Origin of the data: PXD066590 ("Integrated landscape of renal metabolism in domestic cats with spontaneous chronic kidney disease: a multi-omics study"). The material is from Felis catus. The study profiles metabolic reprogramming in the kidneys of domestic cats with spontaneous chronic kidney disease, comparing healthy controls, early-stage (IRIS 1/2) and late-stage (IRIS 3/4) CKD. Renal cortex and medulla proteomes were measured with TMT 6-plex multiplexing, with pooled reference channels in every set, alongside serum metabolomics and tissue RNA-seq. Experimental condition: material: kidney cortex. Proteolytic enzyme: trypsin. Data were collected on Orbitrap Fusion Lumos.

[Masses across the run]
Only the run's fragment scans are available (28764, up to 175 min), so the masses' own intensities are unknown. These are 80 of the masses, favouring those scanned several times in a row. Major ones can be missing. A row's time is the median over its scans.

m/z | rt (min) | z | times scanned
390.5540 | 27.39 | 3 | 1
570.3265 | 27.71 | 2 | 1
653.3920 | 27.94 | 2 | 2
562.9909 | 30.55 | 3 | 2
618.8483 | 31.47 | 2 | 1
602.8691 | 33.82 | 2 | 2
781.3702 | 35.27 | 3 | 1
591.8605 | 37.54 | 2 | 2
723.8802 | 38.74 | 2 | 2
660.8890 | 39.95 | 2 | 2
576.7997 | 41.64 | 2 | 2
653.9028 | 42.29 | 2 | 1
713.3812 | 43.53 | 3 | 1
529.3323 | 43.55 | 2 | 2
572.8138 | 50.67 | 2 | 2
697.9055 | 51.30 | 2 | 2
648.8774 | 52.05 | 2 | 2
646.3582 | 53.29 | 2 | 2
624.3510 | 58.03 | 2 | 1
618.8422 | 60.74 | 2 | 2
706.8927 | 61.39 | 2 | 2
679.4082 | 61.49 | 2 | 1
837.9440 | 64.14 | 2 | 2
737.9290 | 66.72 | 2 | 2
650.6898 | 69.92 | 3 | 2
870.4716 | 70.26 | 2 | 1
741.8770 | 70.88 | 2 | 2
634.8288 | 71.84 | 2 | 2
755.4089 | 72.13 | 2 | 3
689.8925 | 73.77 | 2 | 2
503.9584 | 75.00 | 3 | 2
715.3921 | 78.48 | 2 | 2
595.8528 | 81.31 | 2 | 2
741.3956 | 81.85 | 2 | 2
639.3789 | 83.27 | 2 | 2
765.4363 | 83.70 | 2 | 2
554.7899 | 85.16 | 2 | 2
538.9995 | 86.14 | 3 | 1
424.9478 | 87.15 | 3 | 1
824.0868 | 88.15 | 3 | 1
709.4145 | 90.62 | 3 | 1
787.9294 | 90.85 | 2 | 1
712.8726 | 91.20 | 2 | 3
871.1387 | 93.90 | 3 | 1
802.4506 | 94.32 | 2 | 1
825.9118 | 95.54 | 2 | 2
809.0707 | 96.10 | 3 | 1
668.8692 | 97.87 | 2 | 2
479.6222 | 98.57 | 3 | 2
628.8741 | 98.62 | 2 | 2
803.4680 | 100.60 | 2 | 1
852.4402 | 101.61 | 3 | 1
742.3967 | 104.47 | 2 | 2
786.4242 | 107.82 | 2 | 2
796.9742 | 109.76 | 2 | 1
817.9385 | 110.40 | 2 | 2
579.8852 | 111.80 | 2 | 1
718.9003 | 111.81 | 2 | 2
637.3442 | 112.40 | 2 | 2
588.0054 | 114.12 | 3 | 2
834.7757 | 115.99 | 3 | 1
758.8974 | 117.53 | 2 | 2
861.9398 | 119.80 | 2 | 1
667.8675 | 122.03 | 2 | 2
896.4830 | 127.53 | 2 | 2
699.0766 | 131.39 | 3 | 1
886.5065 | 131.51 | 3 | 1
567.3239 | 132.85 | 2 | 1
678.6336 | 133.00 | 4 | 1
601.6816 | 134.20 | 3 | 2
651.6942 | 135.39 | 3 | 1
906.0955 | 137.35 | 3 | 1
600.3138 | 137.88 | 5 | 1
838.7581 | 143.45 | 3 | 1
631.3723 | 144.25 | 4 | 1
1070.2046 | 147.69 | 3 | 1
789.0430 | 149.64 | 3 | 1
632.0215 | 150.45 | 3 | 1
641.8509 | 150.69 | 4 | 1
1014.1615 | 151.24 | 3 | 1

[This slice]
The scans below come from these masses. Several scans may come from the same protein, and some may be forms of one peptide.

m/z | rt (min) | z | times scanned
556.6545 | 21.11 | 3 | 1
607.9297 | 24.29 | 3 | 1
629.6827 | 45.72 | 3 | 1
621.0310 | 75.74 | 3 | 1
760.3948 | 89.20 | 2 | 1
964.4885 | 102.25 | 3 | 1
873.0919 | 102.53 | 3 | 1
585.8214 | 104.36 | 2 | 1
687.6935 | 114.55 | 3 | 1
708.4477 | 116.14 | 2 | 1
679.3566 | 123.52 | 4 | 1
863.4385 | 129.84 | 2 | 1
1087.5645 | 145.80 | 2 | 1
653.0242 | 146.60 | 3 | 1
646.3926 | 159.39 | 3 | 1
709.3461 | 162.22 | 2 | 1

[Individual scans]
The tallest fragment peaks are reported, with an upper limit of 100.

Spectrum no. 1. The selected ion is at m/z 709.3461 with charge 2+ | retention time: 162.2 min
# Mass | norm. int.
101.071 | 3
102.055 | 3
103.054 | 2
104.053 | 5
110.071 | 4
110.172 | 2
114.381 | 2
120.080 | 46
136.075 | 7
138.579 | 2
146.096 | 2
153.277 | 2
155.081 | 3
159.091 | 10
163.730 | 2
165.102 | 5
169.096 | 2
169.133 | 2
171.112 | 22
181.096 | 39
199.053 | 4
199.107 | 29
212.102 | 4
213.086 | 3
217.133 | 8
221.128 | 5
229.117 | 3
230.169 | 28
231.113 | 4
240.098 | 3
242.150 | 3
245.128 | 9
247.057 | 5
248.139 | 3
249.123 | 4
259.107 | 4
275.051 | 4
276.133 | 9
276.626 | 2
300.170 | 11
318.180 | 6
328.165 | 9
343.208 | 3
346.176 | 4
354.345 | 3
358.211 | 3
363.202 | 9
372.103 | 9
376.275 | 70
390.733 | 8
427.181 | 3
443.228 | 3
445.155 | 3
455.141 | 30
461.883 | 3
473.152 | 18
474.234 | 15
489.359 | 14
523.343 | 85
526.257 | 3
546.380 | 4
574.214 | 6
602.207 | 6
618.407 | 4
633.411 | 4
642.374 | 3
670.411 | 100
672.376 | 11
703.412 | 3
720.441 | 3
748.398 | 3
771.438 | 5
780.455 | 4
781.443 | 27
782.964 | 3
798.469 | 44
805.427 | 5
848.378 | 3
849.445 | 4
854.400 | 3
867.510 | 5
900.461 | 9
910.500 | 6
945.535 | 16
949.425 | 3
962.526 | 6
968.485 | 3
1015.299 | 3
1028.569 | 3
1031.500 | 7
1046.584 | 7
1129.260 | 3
Proposed peptides: {"(tmt)-EDC(cam)C(cam)TK(tmt)F": 0.65}
Source protein: Glycoprotein M6B (GPM6B, A0ABI7VZ01), if the peptide is right
Peak labels:
ion	m/z
E immonium	102.055
F immonium	120.080
whole tag	230.169
b2	474.234
y2	523.343

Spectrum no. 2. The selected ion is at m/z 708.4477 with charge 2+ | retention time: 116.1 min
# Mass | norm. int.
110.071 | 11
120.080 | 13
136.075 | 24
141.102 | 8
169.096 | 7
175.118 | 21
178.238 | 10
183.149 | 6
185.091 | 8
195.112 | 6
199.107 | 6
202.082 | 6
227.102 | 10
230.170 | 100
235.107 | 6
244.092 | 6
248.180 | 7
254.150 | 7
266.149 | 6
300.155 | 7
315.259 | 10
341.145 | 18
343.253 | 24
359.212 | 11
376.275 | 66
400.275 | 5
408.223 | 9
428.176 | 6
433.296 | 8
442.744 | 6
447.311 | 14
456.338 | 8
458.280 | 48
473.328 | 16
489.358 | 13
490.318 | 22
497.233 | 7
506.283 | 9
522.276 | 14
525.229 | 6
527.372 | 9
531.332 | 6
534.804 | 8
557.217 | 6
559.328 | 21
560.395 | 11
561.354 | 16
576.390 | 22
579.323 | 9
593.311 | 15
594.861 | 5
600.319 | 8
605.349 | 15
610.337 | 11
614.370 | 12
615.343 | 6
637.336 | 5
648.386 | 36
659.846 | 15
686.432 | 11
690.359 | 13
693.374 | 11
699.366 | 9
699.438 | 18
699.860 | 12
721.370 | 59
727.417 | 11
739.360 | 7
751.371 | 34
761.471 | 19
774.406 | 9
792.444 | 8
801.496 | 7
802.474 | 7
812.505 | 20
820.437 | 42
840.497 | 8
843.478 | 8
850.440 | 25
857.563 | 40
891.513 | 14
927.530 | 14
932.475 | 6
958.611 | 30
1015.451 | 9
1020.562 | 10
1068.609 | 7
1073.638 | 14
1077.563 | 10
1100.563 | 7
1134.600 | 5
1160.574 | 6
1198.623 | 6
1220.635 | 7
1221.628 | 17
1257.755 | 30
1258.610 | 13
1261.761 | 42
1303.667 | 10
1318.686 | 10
Proposed peptides: {"(tmt)-LDTPALSLK(tmt)": 0.99}
Source protein: Collagen type VI alpha 3 chain (COL6A3, A0ABI7X184)
Peak labels:
ion	m/z
whole tag	230.170
a1	315.259
b1	343.253
y1	376.275
b2	458.280
y2	489.358
a3	531.332
b3	559.328
y3	576.390
p-H2O^2+	699.438
b5	727.417
a6	812.505
b6	840.497
y6	857.563
b7	927.530
y7	958.611
y8	1073.638

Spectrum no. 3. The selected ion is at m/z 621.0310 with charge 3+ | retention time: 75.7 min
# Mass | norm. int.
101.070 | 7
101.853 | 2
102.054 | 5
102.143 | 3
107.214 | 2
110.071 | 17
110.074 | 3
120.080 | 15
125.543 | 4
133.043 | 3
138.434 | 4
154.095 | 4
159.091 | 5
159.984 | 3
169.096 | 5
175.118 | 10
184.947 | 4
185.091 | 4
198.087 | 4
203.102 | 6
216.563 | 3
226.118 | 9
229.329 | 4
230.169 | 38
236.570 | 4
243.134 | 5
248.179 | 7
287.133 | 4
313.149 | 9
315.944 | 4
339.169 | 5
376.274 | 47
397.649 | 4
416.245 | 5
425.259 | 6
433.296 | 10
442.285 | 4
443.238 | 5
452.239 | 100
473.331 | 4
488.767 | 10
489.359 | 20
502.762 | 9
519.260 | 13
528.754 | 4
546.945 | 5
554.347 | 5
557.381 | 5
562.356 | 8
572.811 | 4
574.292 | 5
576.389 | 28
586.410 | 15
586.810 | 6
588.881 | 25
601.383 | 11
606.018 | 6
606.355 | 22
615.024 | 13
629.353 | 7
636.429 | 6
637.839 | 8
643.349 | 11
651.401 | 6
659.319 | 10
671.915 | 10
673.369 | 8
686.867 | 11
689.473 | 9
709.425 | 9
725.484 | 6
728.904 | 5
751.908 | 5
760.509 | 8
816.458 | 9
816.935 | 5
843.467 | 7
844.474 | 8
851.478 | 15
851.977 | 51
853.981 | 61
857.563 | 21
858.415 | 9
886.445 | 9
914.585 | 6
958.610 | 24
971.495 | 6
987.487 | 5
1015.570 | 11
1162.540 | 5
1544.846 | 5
Relative to scan 2, the neutral mass is about 445.19 Da heavier. Shared peaks include that scan's y1, y2, y3, y6 and y7.
Proposed peptides: {"(tmt)-SSDRLDTPALSLK(tmt)": 0.99}
Source protein: Collagen type VI alpha 3 chain (COL6A3, A0ABI7X184)
Peak labels:
ion	m/z
whole tag	230.169
y1	376.274
b6-H2O^2+	443.238
b6^2+	452.239
y2	489.359
b7^2+	502.762
b3	519.260
y3	576.389
b9^2+	586.810
p-H2O^3+	615.024
b10^2+	643.349
y10^2+	671.915
b11^2+	686.867
y4	689.473
y5	760.509
y6	857.563
b6-NH3	886.445
y7	958.610
b7-NH3	987.487

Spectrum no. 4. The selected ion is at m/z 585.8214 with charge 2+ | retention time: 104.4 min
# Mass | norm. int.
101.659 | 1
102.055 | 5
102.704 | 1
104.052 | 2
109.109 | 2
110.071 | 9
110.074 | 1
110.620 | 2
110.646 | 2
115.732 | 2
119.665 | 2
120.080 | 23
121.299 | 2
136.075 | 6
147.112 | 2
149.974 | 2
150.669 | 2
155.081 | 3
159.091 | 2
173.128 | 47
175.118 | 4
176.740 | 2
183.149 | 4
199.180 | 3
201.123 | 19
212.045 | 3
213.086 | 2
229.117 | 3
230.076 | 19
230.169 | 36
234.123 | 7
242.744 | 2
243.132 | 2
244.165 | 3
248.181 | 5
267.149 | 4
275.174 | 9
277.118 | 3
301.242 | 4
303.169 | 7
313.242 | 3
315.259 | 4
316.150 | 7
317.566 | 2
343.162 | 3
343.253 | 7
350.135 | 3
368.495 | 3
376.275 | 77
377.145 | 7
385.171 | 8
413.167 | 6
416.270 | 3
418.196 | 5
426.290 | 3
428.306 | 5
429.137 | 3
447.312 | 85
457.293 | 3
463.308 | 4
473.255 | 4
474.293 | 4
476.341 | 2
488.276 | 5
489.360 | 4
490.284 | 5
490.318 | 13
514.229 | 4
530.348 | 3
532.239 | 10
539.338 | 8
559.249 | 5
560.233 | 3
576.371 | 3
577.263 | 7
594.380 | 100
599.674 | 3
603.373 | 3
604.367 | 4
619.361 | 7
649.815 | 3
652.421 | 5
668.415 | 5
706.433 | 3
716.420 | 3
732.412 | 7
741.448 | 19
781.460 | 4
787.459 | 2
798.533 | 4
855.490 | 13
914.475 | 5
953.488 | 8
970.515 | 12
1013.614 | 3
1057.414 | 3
Proposed peptides: {"SLDNFFAK(tmt)": 0.99}
Source protein: CDV3 homolog (CDV3, A0ABI8A2U5)
Peak labels:
ion	m/z
F immonium	120.080
a2	173.128
b2	201.123
int. LD	229.117
int. DN	230.076
whole tag	230.169
b3	316.150
int. LDN	343.162
y1	376.275
int. DNF	377.145
b4-NH3	413.167
y2	447.312
b5-H2O	559.249
b5-NH3	560.233
y3-H2O	576.371
b5	577.263
y3	594.380
y4	741.448
y5	855.490
y6-NH3	953.488
y6	970.515

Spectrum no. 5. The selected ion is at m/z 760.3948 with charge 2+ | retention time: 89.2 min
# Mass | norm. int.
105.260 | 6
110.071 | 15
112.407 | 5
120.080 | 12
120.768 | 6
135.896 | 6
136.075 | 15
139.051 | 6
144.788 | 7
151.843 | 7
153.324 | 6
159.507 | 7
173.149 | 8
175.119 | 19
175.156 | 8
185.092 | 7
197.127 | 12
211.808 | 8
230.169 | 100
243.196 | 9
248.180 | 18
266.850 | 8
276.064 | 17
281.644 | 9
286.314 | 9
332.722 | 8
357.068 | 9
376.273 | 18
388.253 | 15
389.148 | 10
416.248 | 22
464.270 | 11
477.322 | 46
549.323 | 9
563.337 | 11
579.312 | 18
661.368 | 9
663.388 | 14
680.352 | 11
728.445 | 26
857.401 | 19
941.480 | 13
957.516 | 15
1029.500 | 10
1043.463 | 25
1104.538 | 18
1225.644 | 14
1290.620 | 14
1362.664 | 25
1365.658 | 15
Proposed peptides: {"(tmt)-WYYDADTK(tmt)": 0.99}
Source protein: Collagen type VI alpha 3 chain (COL6A3, A0ABI7X184)
Peak labels:
ion	m/z
Y immonium	136.075
whole tag	230.169
y1	376.273
a1	388.253
b1	416.248
y2	477.322
b2	579.312
y4	663.388
b4	857.401
y6	941.480
b6	1043.463
y7	1104.538

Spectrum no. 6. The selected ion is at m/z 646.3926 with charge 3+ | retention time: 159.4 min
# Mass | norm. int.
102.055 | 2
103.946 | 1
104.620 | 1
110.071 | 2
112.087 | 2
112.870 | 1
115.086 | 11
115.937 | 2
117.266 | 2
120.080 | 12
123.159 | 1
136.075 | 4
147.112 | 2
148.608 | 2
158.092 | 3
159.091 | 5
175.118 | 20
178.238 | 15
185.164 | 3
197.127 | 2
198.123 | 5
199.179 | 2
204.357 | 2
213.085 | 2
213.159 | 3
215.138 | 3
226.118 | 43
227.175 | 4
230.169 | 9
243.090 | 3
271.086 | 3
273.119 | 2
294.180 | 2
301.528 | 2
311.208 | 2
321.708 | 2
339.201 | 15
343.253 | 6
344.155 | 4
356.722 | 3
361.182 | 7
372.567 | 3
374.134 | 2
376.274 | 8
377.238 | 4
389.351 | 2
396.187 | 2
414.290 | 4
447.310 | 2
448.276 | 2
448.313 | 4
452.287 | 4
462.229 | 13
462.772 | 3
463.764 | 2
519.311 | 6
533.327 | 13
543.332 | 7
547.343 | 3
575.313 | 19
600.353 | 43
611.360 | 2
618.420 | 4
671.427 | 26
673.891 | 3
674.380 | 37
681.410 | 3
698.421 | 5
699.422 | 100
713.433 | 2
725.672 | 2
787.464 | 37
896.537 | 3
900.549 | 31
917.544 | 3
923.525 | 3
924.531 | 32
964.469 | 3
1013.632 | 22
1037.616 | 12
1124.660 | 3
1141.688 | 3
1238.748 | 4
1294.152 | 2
Proposed peptides: {"(tmt)-IAEGVPQLLIVLTADR": 0.99}
Source protein: Collagen type VI alpha 3 chain (COL6A3, A0ABI7X184)
Peak labels:
ion	m/z
E immonium	102.055
R-NH3 immonium	112.087
y1-NH3	158.092
y1	175.118
int. IV-CO	185.164
int. VP	197.127
int. PQ-CO	198.123
int. LL-CO	199.179
int. IV	213.159
int. LT	215.138
int. PQ	226.118
int. LL	227.175
whole tag	230.169
y2-NH3	273.119
int. PQL	339.201
b1	343.253
y3-NH3	344.155
y3	361.182
b2	414.290
int. PQLL	452.287
y4	462.229
b3	543.332
y5	575.313
b4	600.353
y11-NH3^2+	611.360
a5	671.427
y6	674.380
b5-H2O	681.410
b5	699.422
y7	787.464
a7	896.537
y8	900.549
b7	924.531
y9	1013.632
b8	1037.616
y10-NH3	1124.660
y10	1141.688
y11	1238.748

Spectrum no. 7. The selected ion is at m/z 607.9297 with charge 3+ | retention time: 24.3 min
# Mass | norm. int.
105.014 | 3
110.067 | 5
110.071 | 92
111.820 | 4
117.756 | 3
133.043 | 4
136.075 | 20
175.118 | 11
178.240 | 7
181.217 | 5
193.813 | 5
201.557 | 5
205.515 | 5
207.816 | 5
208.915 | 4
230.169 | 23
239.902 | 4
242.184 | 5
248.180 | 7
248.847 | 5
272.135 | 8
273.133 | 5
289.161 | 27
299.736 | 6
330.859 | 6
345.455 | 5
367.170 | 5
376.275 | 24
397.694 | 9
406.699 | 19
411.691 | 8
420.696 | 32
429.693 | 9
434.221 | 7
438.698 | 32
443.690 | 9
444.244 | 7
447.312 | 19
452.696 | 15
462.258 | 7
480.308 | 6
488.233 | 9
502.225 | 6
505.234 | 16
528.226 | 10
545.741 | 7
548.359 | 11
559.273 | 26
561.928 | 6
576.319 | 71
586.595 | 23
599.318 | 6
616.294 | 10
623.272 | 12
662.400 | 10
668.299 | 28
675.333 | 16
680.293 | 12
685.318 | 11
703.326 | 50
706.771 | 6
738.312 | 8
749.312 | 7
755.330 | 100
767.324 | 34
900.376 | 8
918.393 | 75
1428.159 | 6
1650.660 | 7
Proposed peptides: {"(tmt)-M(ox)MN(deam)GSHYSYSENR": 0.55, "(tmt)-MM(ox)N(deam)GSHYSYSENR": 0.45}
Source protein: DJ-1/PfpI domain-containing protein (PARK7, A0ABI7ZWL6)
Peak labels (best match):
ion	m/z
H immonium	110.071
Y immonium	136.075
y1	175.118
whole tag	230.169
y2-NH3	272.135
y2	289.161
b6-H2O^2+	443.690
b2-CH4SO	444.244
b6^2+	452.696
y4	505.234
y8^2+	528.226
b3-CH4SO	559.273
p-CH4SO^3+	586.595
b4-CH4SO	616.294
b3	623.272
y5	668.299
b4	680.293
b5-CH4SO	703.326
b5-H2O	749.312
y6	755.330
b5	767.324
y7-H2O	900.376
y7	918.393

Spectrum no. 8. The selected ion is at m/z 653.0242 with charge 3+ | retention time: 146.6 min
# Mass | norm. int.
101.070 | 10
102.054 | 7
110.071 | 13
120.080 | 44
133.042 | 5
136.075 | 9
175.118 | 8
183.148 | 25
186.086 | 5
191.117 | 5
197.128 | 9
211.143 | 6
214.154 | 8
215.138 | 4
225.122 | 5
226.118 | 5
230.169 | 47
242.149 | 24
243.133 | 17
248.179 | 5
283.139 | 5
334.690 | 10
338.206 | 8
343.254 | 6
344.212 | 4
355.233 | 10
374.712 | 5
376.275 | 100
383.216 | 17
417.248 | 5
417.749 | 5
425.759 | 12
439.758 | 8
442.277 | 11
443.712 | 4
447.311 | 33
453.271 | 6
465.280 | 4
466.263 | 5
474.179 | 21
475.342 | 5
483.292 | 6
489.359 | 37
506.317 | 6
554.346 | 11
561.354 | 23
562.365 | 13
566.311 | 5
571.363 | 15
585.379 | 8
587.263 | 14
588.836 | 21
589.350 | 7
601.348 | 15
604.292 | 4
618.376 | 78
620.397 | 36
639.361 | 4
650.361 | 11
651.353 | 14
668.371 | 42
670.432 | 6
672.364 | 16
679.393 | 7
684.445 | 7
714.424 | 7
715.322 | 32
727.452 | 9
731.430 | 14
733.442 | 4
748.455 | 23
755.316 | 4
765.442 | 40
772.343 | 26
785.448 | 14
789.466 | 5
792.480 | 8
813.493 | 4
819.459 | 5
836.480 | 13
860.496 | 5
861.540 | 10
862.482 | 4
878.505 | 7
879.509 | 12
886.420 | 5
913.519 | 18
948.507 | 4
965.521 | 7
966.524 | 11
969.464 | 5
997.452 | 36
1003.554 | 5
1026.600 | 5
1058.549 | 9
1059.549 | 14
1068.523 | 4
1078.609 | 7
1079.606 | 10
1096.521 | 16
Proposed peptides: {"(ac)-MYHLQGPQVLQMLK(tmt)": 0.99}
Source protein: Glycine N-acyltransferase-like protein (GLYAT, A0ABI7YFY7)
Peak labels:
ion	m/z
Q immonium	101.070
H immonium	110.071
Y immonium	136.075
whole tag	230.169
int. QGP	283.139
y1	376.275
b3	474.179
y2	489.359
b4	587.263
y3	620.397
b5	715.322
y4-NH3	731.430
y4	748.455
b6-NH3	755.316
b6	772.343
y5	861.540
a8	969.464
b8	997.452
a9	1068.523
b9	1096.521

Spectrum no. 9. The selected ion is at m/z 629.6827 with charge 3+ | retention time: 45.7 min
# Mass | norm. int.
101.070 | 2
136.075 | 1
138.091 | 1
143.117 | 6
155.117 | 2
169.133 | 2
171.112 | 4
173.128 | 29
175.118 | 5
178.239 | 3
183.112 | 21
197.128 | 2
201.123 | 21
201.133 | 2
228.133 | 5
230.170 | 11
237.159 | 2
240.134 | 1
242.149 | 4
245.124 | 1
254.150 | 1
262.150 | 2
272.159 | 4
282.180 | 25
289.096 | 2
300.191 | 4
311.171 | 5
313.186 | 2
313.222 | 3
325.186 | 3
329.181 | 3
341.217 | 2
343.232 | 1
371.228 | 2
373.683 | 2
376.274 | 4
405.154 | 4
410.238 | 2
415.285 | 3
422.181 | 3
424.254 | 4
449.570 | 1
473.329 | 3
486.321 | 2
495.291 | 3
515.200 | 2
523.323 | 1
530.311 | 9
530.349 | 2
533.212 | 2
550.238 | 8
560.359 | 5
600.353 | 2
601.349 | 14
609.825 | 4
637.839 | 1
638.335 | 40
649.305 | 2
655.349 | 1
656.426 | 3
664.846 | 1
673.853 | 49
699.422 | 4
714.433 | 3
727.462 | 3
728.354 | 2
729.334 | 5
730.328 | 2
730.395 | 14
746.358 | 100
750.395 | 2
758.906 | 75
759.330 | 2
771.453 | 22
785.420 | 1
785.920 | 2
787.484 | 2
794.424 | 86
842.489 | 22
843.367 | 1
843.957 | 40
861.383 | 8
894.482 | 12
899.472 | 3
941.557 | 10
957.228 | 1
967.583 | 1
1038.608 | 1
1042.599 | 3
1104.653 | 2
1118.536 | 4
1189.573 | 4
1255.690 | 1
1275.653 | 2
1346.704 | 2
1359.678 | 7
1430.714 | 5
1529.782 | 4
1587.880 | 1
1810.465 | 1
Proposed peptides: {"VTVAGLAGK(tmt)DPVQC(cam)SR": 0.99}
Source protein: DJ-1/PfpI domain-containing protein (PARK7, A0ABI7ZWL6)
Peak labels:
ion	m/z
Q immonium	101.070
int. VA-CO	143.117
int. PV-CO	169.133
int. VA	171.112
a2	173.128
y1	175.118
b2-H2O	183.112
int. PV	197.128
b2	201.123
int. VQ	228.133
whole tag	230.170
int. AGL	242.149
y2-NH3	245.124
int. TVA-H2O	254.150
y2	262.150
int. TVA	272.159
b3-H2O	282.180
int. QC(cam)	289.096
b3	300.191
int. AGLA	313.186
int. PVQ	325.186
int. TVAG	329.181
int. VAGL	341.217
a4	343.232
b4	371.228
y6^2+	373.683
y3-NH3	405.154
b5-H2O	410.238
int. GK(tmt)	415.285
y3	422.181
int. AGK(tmt)	486.321
b6-H2O	523.323
int. GK(tmt)D	530.311
y4-NH3	533.212
y4	550.238
int. AGK(tmt)D	601.349
y8^2+	609.825
y9^2+	638.335
y5	649.305
y10-H2O^2+	664.846
y10^2+	673.853
y6-H2O	728.354
y6-NH3	729.334
y11^2+	730.395
y6	746.358
y12-NH3^2+	750.395
y12^2+	758.906
y13-H2O^2+	785.420
y13-H2O^2+ isotope	785.920
y13^2+	794.424
y7-H2O	843.367
y14^2+	843.957
y7	861.383
y15^2+	894.482
y9	1275.653
y10	1346.704

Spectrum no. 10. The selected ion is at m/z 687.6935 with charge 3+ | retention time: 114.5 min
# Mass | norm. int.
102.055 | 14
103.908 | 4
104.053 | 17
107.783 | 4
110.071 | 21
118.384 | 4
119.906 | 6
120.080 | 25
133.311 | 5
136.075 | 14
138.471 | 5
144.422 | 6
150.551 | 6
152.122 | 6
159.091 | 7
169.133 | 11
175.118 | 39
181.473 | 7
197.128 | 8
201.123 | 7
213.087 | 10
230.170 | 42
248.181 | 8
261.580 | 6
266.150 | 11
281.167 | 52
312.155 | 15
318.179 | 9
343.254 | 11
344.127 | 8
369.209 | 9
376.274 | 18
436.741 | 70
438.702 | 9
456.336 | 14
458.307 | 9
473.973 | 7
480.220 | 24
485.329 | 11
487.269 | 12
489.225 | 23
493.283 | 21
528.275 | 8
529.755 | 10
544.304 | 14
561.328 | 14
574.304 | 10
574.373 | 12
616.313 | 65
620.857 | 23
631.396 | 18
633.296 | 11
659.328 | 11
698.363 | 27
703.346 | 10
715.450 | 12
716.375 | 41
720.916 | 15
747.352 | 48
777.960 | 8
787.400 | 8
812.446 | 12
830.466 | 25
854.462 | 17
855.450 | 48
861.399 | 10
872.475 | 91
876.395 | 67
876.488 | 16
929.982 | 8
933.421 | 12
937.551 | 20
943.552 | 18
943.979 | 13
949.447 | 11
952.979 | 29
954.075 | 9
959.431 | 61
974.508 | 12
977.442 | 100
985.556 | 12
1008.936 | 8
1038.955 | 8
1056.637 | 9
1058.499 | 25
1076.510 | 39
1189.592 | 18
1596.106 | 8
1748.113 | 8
Proposed peptides: {"(tmt)-GAEEMETVIPVDVMRR": 0.99}
Source protein: DJ-1/PfpI domain-containing protein (PARK7, A0ABI7ZWL6)
Peak labels:
ion	m/z
E immonium	102.055
M immonium	104.053
int. PV-CO	169.133
y1	175.118
int. PV	197.128
int. TV	201.123
whole tag	230.170
y4^2+	281.167
int. PVD	312.155
y7^2+	436.741
b3	487.269
y8^2+	493.283
y4-NH3	544.304
y4	561.328
b4	616.313
y5-NH3	659.328
int. PVDVMR	698.363
b5	747.352
y7-H2O	854.462
y7-NH3	855.450
y7	872.475
b6	876.395
b15^2+	943.979
a7	949.447
b7-H2O	959.431
b7	977.442
y8	985.556
b8-H2O	1058.499
b8	1076.510
b9	1189.592

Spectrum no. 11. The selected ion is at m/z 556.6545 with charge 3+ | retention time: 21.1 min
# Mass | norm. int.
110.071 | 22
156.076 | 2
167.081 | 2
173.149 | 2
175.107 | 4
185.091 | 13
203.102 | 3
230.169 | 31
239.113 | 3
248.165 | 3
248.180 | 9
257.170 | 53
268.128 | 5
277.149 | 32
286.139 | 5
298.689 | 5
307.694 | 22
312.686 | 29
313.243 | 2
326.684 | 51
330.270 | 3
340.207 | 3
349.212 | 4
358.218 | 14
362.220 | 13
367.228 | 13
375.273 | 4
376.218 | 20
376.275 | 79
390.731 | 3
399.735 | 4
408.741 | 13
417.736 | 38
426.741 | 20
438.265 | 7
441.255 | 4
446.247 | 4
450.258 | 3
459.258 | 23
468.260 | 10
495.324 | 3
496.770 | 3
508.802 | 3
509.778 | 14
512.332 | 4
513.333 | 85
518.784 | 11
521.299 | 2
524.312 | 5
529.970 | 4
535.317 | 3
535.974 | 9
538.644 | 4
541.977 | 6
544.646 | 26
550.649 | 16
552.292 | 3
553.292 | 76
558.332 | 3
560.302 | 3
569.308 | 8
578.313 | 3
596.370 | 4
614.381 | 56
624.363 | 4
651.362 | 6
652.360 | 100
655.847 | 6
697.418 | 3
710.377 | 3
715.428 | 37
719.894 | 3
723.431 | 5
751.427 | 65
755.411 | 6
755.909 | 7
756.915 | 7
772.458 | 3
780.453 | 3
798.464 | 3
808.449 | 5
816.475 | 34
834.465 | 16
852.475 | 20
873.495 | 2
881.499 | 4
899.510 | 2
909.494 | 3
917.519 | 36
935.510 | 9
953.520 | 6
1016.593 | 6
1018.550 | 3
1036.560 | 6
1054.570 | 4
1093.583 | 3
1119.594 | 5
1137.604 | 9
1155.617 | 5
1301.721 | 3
Proposed peptides: {"(tmt)-HADVVTTTTHK(tmt)": 0.99}
Source protein: Serine hydroxymethyltransferase (SHMT2, A0ABI7YGU1)
Peak labels:
ion	m/z
H immonium	110.071
int. TT-CO	175.107
int. TT-H2O	185.091
int. TT	203.102
whole tag	230.169
int. TH	239.113
y2^2+	257.170
b3^2+	277.149
int. ADV	286.139
y3-H2O^2+	298.689
y3^2+	307.694
b4^2+	326.684
y4-H2O^2+	349.212
y4^2+	358.218
b1	367.228
b5^2+	376.218
y1	376.275
y5-H2O^2+	399.735
y5^2+	408.741
b6-H2O^2+	417.736
b6^2+	426.741
b2	438.265
y6-H2O^2+	450.258
b7-H2O^2+	468.260
y2-H2O	495.324
y7^2+	508.802
y2	513.333
b8-H2O^2+	518.784
p-H2O^3+	550.649
b3	553.292
y8^2+	558.332
b9-H2O^2+	569.308
b9^2+	578.313
y3-H2O	596.370
y3	614.381
a4	624.363
y10^2+	651.362
b4	652.360
y4-H2O	697.418
y4	715.428
a5	723.431
b5	751.427
y5-H2O	798.464
y5	816.475
b6-H2O	834.465
b6	852.475
y6-H2O	899.510
y6	917.519
b7-H2O	935.510
b7	953.520
y7	1016.593
b8-H2O	1036.560
b8	1054.570
b9-H2O	1137.604
b9	1155.617
y10	1301.721

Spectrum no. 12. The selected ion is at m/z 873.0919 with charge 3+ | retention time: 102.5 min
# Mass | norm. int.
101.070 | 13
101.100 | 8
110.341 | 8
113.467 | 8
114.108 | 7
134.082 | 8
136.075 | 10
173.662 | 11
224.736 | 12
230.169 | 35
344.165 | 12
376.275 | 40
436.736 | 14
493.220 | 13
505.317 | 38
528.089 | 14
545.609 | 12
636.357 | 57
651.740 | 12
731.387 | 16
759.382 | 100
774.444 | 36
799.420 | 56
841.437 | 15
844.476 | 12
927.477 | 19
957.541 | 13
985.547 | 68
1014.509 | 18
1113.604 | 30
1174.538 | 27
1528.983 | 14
Proposed peptides: {"(tmt)-QEASNLLQESNC(cam)SQYMEK(tmt)": 0.99}
Source protein: Cullin family profile domain-containing protein (CUL2, A0ABI7XTT1)
Peak labels:
ion	m/z
Q immonium	101.070
Y immonium	136.075
whole tag	230.169
y1	376.275
y2	505.317
y3	636.357
a5	731.387
b5	759.382
y4	799.420
y5	927.477
b7	985.547
y6	1014.509
b8	1113.604
y7	1174.538

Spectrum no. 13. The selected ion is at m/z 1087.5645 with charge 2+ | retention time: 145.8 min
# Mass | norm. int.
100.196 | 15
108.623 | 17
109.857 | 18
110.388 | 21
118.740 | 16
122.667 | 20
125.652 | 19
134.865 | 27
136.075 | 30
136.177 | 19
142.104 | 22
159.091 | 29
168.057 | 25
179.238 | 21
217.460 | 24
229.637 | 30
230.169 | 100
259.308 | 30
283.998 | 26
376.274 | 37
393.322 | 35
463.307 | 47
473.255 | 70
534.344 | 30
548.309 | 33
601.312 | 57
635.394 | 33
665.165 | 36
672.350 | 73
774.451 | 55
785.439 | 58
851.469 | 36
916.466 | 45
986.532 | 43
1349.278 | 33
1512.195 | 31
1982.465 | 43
Proposed peptides: {"(tmt)-QDQAIMYMLSETASK(tmt)": 0.99}
Source protein: Glycine N-acyltransferase-like protein (GLYAT, A0ABI7YFY7)
Peak labels:
ion	m/z
Y immonium	136.075
whole tag	230.169
y1	376.274
y2	463.307
b2	473.255
y3	534.344
b3	601.312
y4	635.394
b4	672.350
b5	785.439
y6	851.469
b6	916.466

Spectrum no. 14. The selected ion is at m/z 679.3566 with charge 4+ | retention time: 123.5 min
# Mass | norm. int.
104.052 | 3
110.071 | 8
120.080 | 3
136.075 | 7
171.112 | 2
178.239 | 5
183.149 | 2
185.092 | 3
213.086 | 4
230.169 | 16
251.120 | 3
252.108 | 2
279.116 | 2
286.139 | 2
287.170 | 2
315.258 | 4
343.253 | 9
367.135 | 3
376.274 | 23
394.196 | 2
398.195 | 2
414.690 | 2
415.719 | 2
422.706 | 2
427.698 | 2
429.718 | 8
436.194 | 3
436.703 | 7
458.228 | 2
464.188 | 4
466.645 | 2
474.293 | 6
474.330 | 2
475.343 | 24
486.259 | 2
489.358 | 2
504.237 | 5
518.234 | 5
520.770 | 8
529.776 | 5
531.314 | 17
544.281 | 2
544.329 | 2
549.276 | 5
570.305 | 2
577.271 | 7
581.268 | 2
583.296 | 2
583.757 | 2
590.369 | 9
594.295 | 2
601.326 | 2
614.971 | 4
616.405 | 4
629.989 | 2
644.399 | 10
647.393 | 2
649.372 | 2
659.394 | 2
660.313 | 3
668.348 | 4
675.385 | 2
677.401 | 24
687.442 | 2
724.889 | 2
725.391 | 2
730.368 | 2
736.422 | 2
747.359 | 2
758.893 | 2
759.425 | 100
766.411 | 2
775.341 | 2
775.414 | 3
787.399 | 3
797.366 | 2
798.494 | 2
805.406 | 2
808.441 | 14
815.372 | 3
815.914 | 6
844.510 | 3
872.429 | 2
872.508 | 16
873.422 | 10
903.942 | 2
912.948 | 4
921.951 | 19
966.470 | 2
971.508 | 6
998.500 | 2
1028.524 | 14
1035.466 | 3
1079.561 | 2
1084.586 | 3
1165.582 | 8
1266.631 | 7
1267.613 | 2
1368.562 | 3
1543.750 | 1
Proposed peptides: {"(tmt)-IMGLDLPDGGHLTHGYMSDVK(tmt)": 0.99}
Source protein: Serine hydroxymethyltransferase (SHMT2, A0ABI7YGU1)
Peak labels:
ion	m/z
M immonium	104.052
H immonium	110.071
Y immonium	136.075
int. GL	171.112
int. PD-CO	185.092
int. PD	213.086
whole tag	230.169
int. GGH	252.108
int. GLD	286.139
a1	315.258
b1	343.253
int. DGGH	367.135
y1	376.274
int. PDGGH	464.188
b2	474.293
y2	475.343
y6^2+	486.259
b3	531.314
y13^3+	544.281
int. PDGGHL	577.271
y8^2+	583.296
y3	590.369
y15^3+	614.971
a4	616.405
b4	644.399
y4-H2O	659.394
b11^2+	668.348
y4	677.401
b12^2+	724.889
b12^2+ isotope	725.391
b19^3+	747.359
y11^2+	758.893
b5	759.425
b13-H2O^2+	766.411
b13^2+	775.414
y12^2+	787.399
y5	808.441
y13^2+	815.914
a6	844.510
b6	872.508
y14^2+	873.422
y15-H2O^2+	912.948
y15^2+	921.951
y6	971.508
y7	1028.524
b8	1084.586
y8	1165.582
y9	1266.631

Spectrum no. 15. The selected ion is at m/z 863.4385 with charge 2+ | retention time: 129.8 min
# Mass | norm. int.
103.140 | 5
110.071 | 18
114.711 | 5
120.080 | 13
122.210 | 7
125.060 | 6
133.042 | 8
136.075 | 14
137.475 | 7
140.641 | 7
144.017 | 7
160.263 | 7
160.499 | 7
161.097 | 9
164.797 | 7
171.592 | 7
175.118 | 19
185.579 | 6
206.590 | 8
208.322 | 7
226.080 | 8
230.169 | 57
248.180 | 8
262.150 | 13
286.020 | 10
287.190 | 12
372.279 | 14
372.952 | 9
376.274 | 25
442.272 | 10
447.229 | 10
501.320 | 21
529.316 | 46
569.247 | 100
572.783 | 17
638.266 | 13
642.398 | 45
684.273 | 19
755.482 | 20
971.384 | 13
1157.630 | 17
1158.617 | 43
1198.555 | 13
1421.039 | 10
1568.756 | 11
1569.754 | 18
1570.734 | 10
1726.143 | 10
Proposed peptides: {"(tmt)-GLELIASEN(deam)FC(cam)SR": 0.99}
Source protein: Serine hydroxymethyltransferase (SHMT2, A0ABI7YGU1)
Peak labels:
ion	m/z
F immonium	120.080
C(cam) immonium	133.042
y1	175.118
whole tag	230.169
y2	262.150
b1	287.190
a2	372.279
a3	501.320
b3	529.316
y4	569.247
b4	642.398
y5	684.273
b5	755.482
y8	971.384

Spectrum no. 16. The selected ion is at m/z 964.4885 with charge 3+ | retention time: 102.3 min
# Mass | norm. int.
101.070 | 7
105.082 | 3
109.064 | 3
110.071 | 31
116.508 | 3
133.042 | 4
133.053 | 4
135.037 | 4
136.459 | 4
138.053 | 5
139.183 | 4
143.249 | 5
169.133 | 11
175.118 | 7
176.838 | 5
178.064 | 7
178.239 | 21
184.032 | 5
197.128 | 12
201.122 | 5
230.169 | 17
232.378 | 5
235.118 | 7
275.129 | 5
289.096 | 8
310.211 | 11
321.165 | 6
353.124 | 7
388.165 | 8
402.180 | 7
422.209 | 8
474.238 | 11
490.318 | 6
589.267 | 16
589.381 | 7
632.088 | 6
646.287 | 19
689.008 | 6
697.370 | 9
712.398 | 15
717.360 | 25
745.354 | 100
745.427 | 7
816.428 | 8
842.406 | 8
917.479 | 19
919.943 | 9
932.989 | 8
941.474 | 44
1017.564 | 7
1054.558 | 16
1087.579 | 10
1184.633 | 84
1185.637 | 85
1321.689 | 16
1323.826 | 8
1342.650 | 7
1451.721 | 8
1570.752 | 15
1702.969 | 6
Proposed peptides: {"(tmt)-EDDGVPVIC(cam)QVEHPAVTGNLQTQR": 0.99}
Source protein: Cell adhesion molecule 1 (CADM1, A0ABI7Y7K9)
Peak labels:
ion	m/z
Q immonium	101.070
H immonium	110.071
C(cam) immonium	133.042
int. VP-CO	169.133
y1	175.118
int. VP	197.128
int. VT	201.122
whole tag	230.169
int. HP	235.118
int. C(cam)Q	289.096
int. PVI	310.211
int. C(cam)QV	388.165
int. IC(cam)Q	402.180
b2	474.238
b3	589.267
b4	646.287
int. PVIC(cam)QV	697.370
y13-NH3^2+	717.360
b5	745.354
y7	816.428
b6	842.406
y8	917.479
b7	941.474
b8	1054.558
y10	1087.579
y11	1184.633
y11 isotope	1185.637
y12	1321.689
b10	1342.650
b12	1570.752

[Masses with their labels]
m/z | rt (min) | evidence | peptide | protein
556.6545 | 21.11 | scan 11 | (tmt)-HADVVTTTTHK(tmt) | SHMT2
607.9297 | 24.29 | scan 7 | (tmt)-M(ox)MN(deam)GSHYSYSENR (site uncertain) | PARK7
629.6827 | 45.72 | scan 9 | VTVAGLAGK(tmt)DPVQC(cam)SR | PARK7
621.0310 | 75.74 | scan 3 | (tmt)-SSDRLDTPALSLK(tmt) | COL6A3
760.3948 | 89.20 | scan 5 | (tmt)-WYYDADTK(tmt) | COL6A3
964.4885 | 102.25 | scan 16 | (tmt)-EDDGVPVIC(cam)QVEHPAVTGNLQTQR | CADM1
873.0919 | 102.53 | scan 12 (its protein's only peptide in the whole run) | (tmt)-QEASNLLQESNC(cam)SQYMEK(tmt) | CUL2 (rests on one peptide)
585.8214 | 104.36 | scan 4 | SLDNFFAK(tmt) | CDV3
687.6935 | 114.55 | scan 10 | (tmt)-GAEEMETVIPVDVMRR | PARK7
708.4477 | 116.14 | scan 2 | (tmt)-LDTPALSLK(tmt) | COL6A3
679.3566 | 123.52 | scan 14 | (tmt)-IMGLDLPDGGHLTHGYMSDVK(tmt) | SHMT2
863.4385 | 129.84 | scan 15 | (tmt)-GLELIASEN(deam)FC(cam)SR | SHMT2
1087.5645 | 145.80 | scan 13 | (tmt)-QDQAIMYMLSETASK(tmt) | GLYAT
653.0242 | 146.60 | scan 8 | (ac)-MYHLQGPQVLQMLK(tmt) | GLYAT
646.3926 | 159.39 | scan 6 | (tmt)-IAEGVPQLLIVLTADR | COL6A3
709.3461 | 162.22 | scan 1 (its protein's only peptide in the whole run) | (tmt)-EDC(cam)C(cam)TK(tmt)F (uncertain) | GPM6B, if the peptide is right (rests on one peptide)

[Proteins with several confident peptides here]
- Scans 2, 3, 5 and 6: 4 peptides of Collagen type VI alpha 3 chain (COL6A3, A0ABI7X184). These scans cover residues 746-758, 922-937 and 2923-2930 of its 2972 residues.
- Scans 7, 9 and 10: 3 peptides of DJ-1/PfpI domain-containing protein (PARK7, A0ABI7ZWL6). These scans cover residues 13-28, 33-48 and 113-125 of its 169 residues.
- Scans 8 and 13: 2 peptides of Glycine N-acyltransferase-like protein (GLYAT, A0ABI7YFY7). These scans cover residues 1-14 and 127-141 of its 295 residues.
- Scans 11, 14 and 15: 3 peptides of Serine hydroxymethyltransferase (SHMT2, A0ABI7YGU1). These scans cover residues 398-410, 489-509 and 598-608 of its 832 residues.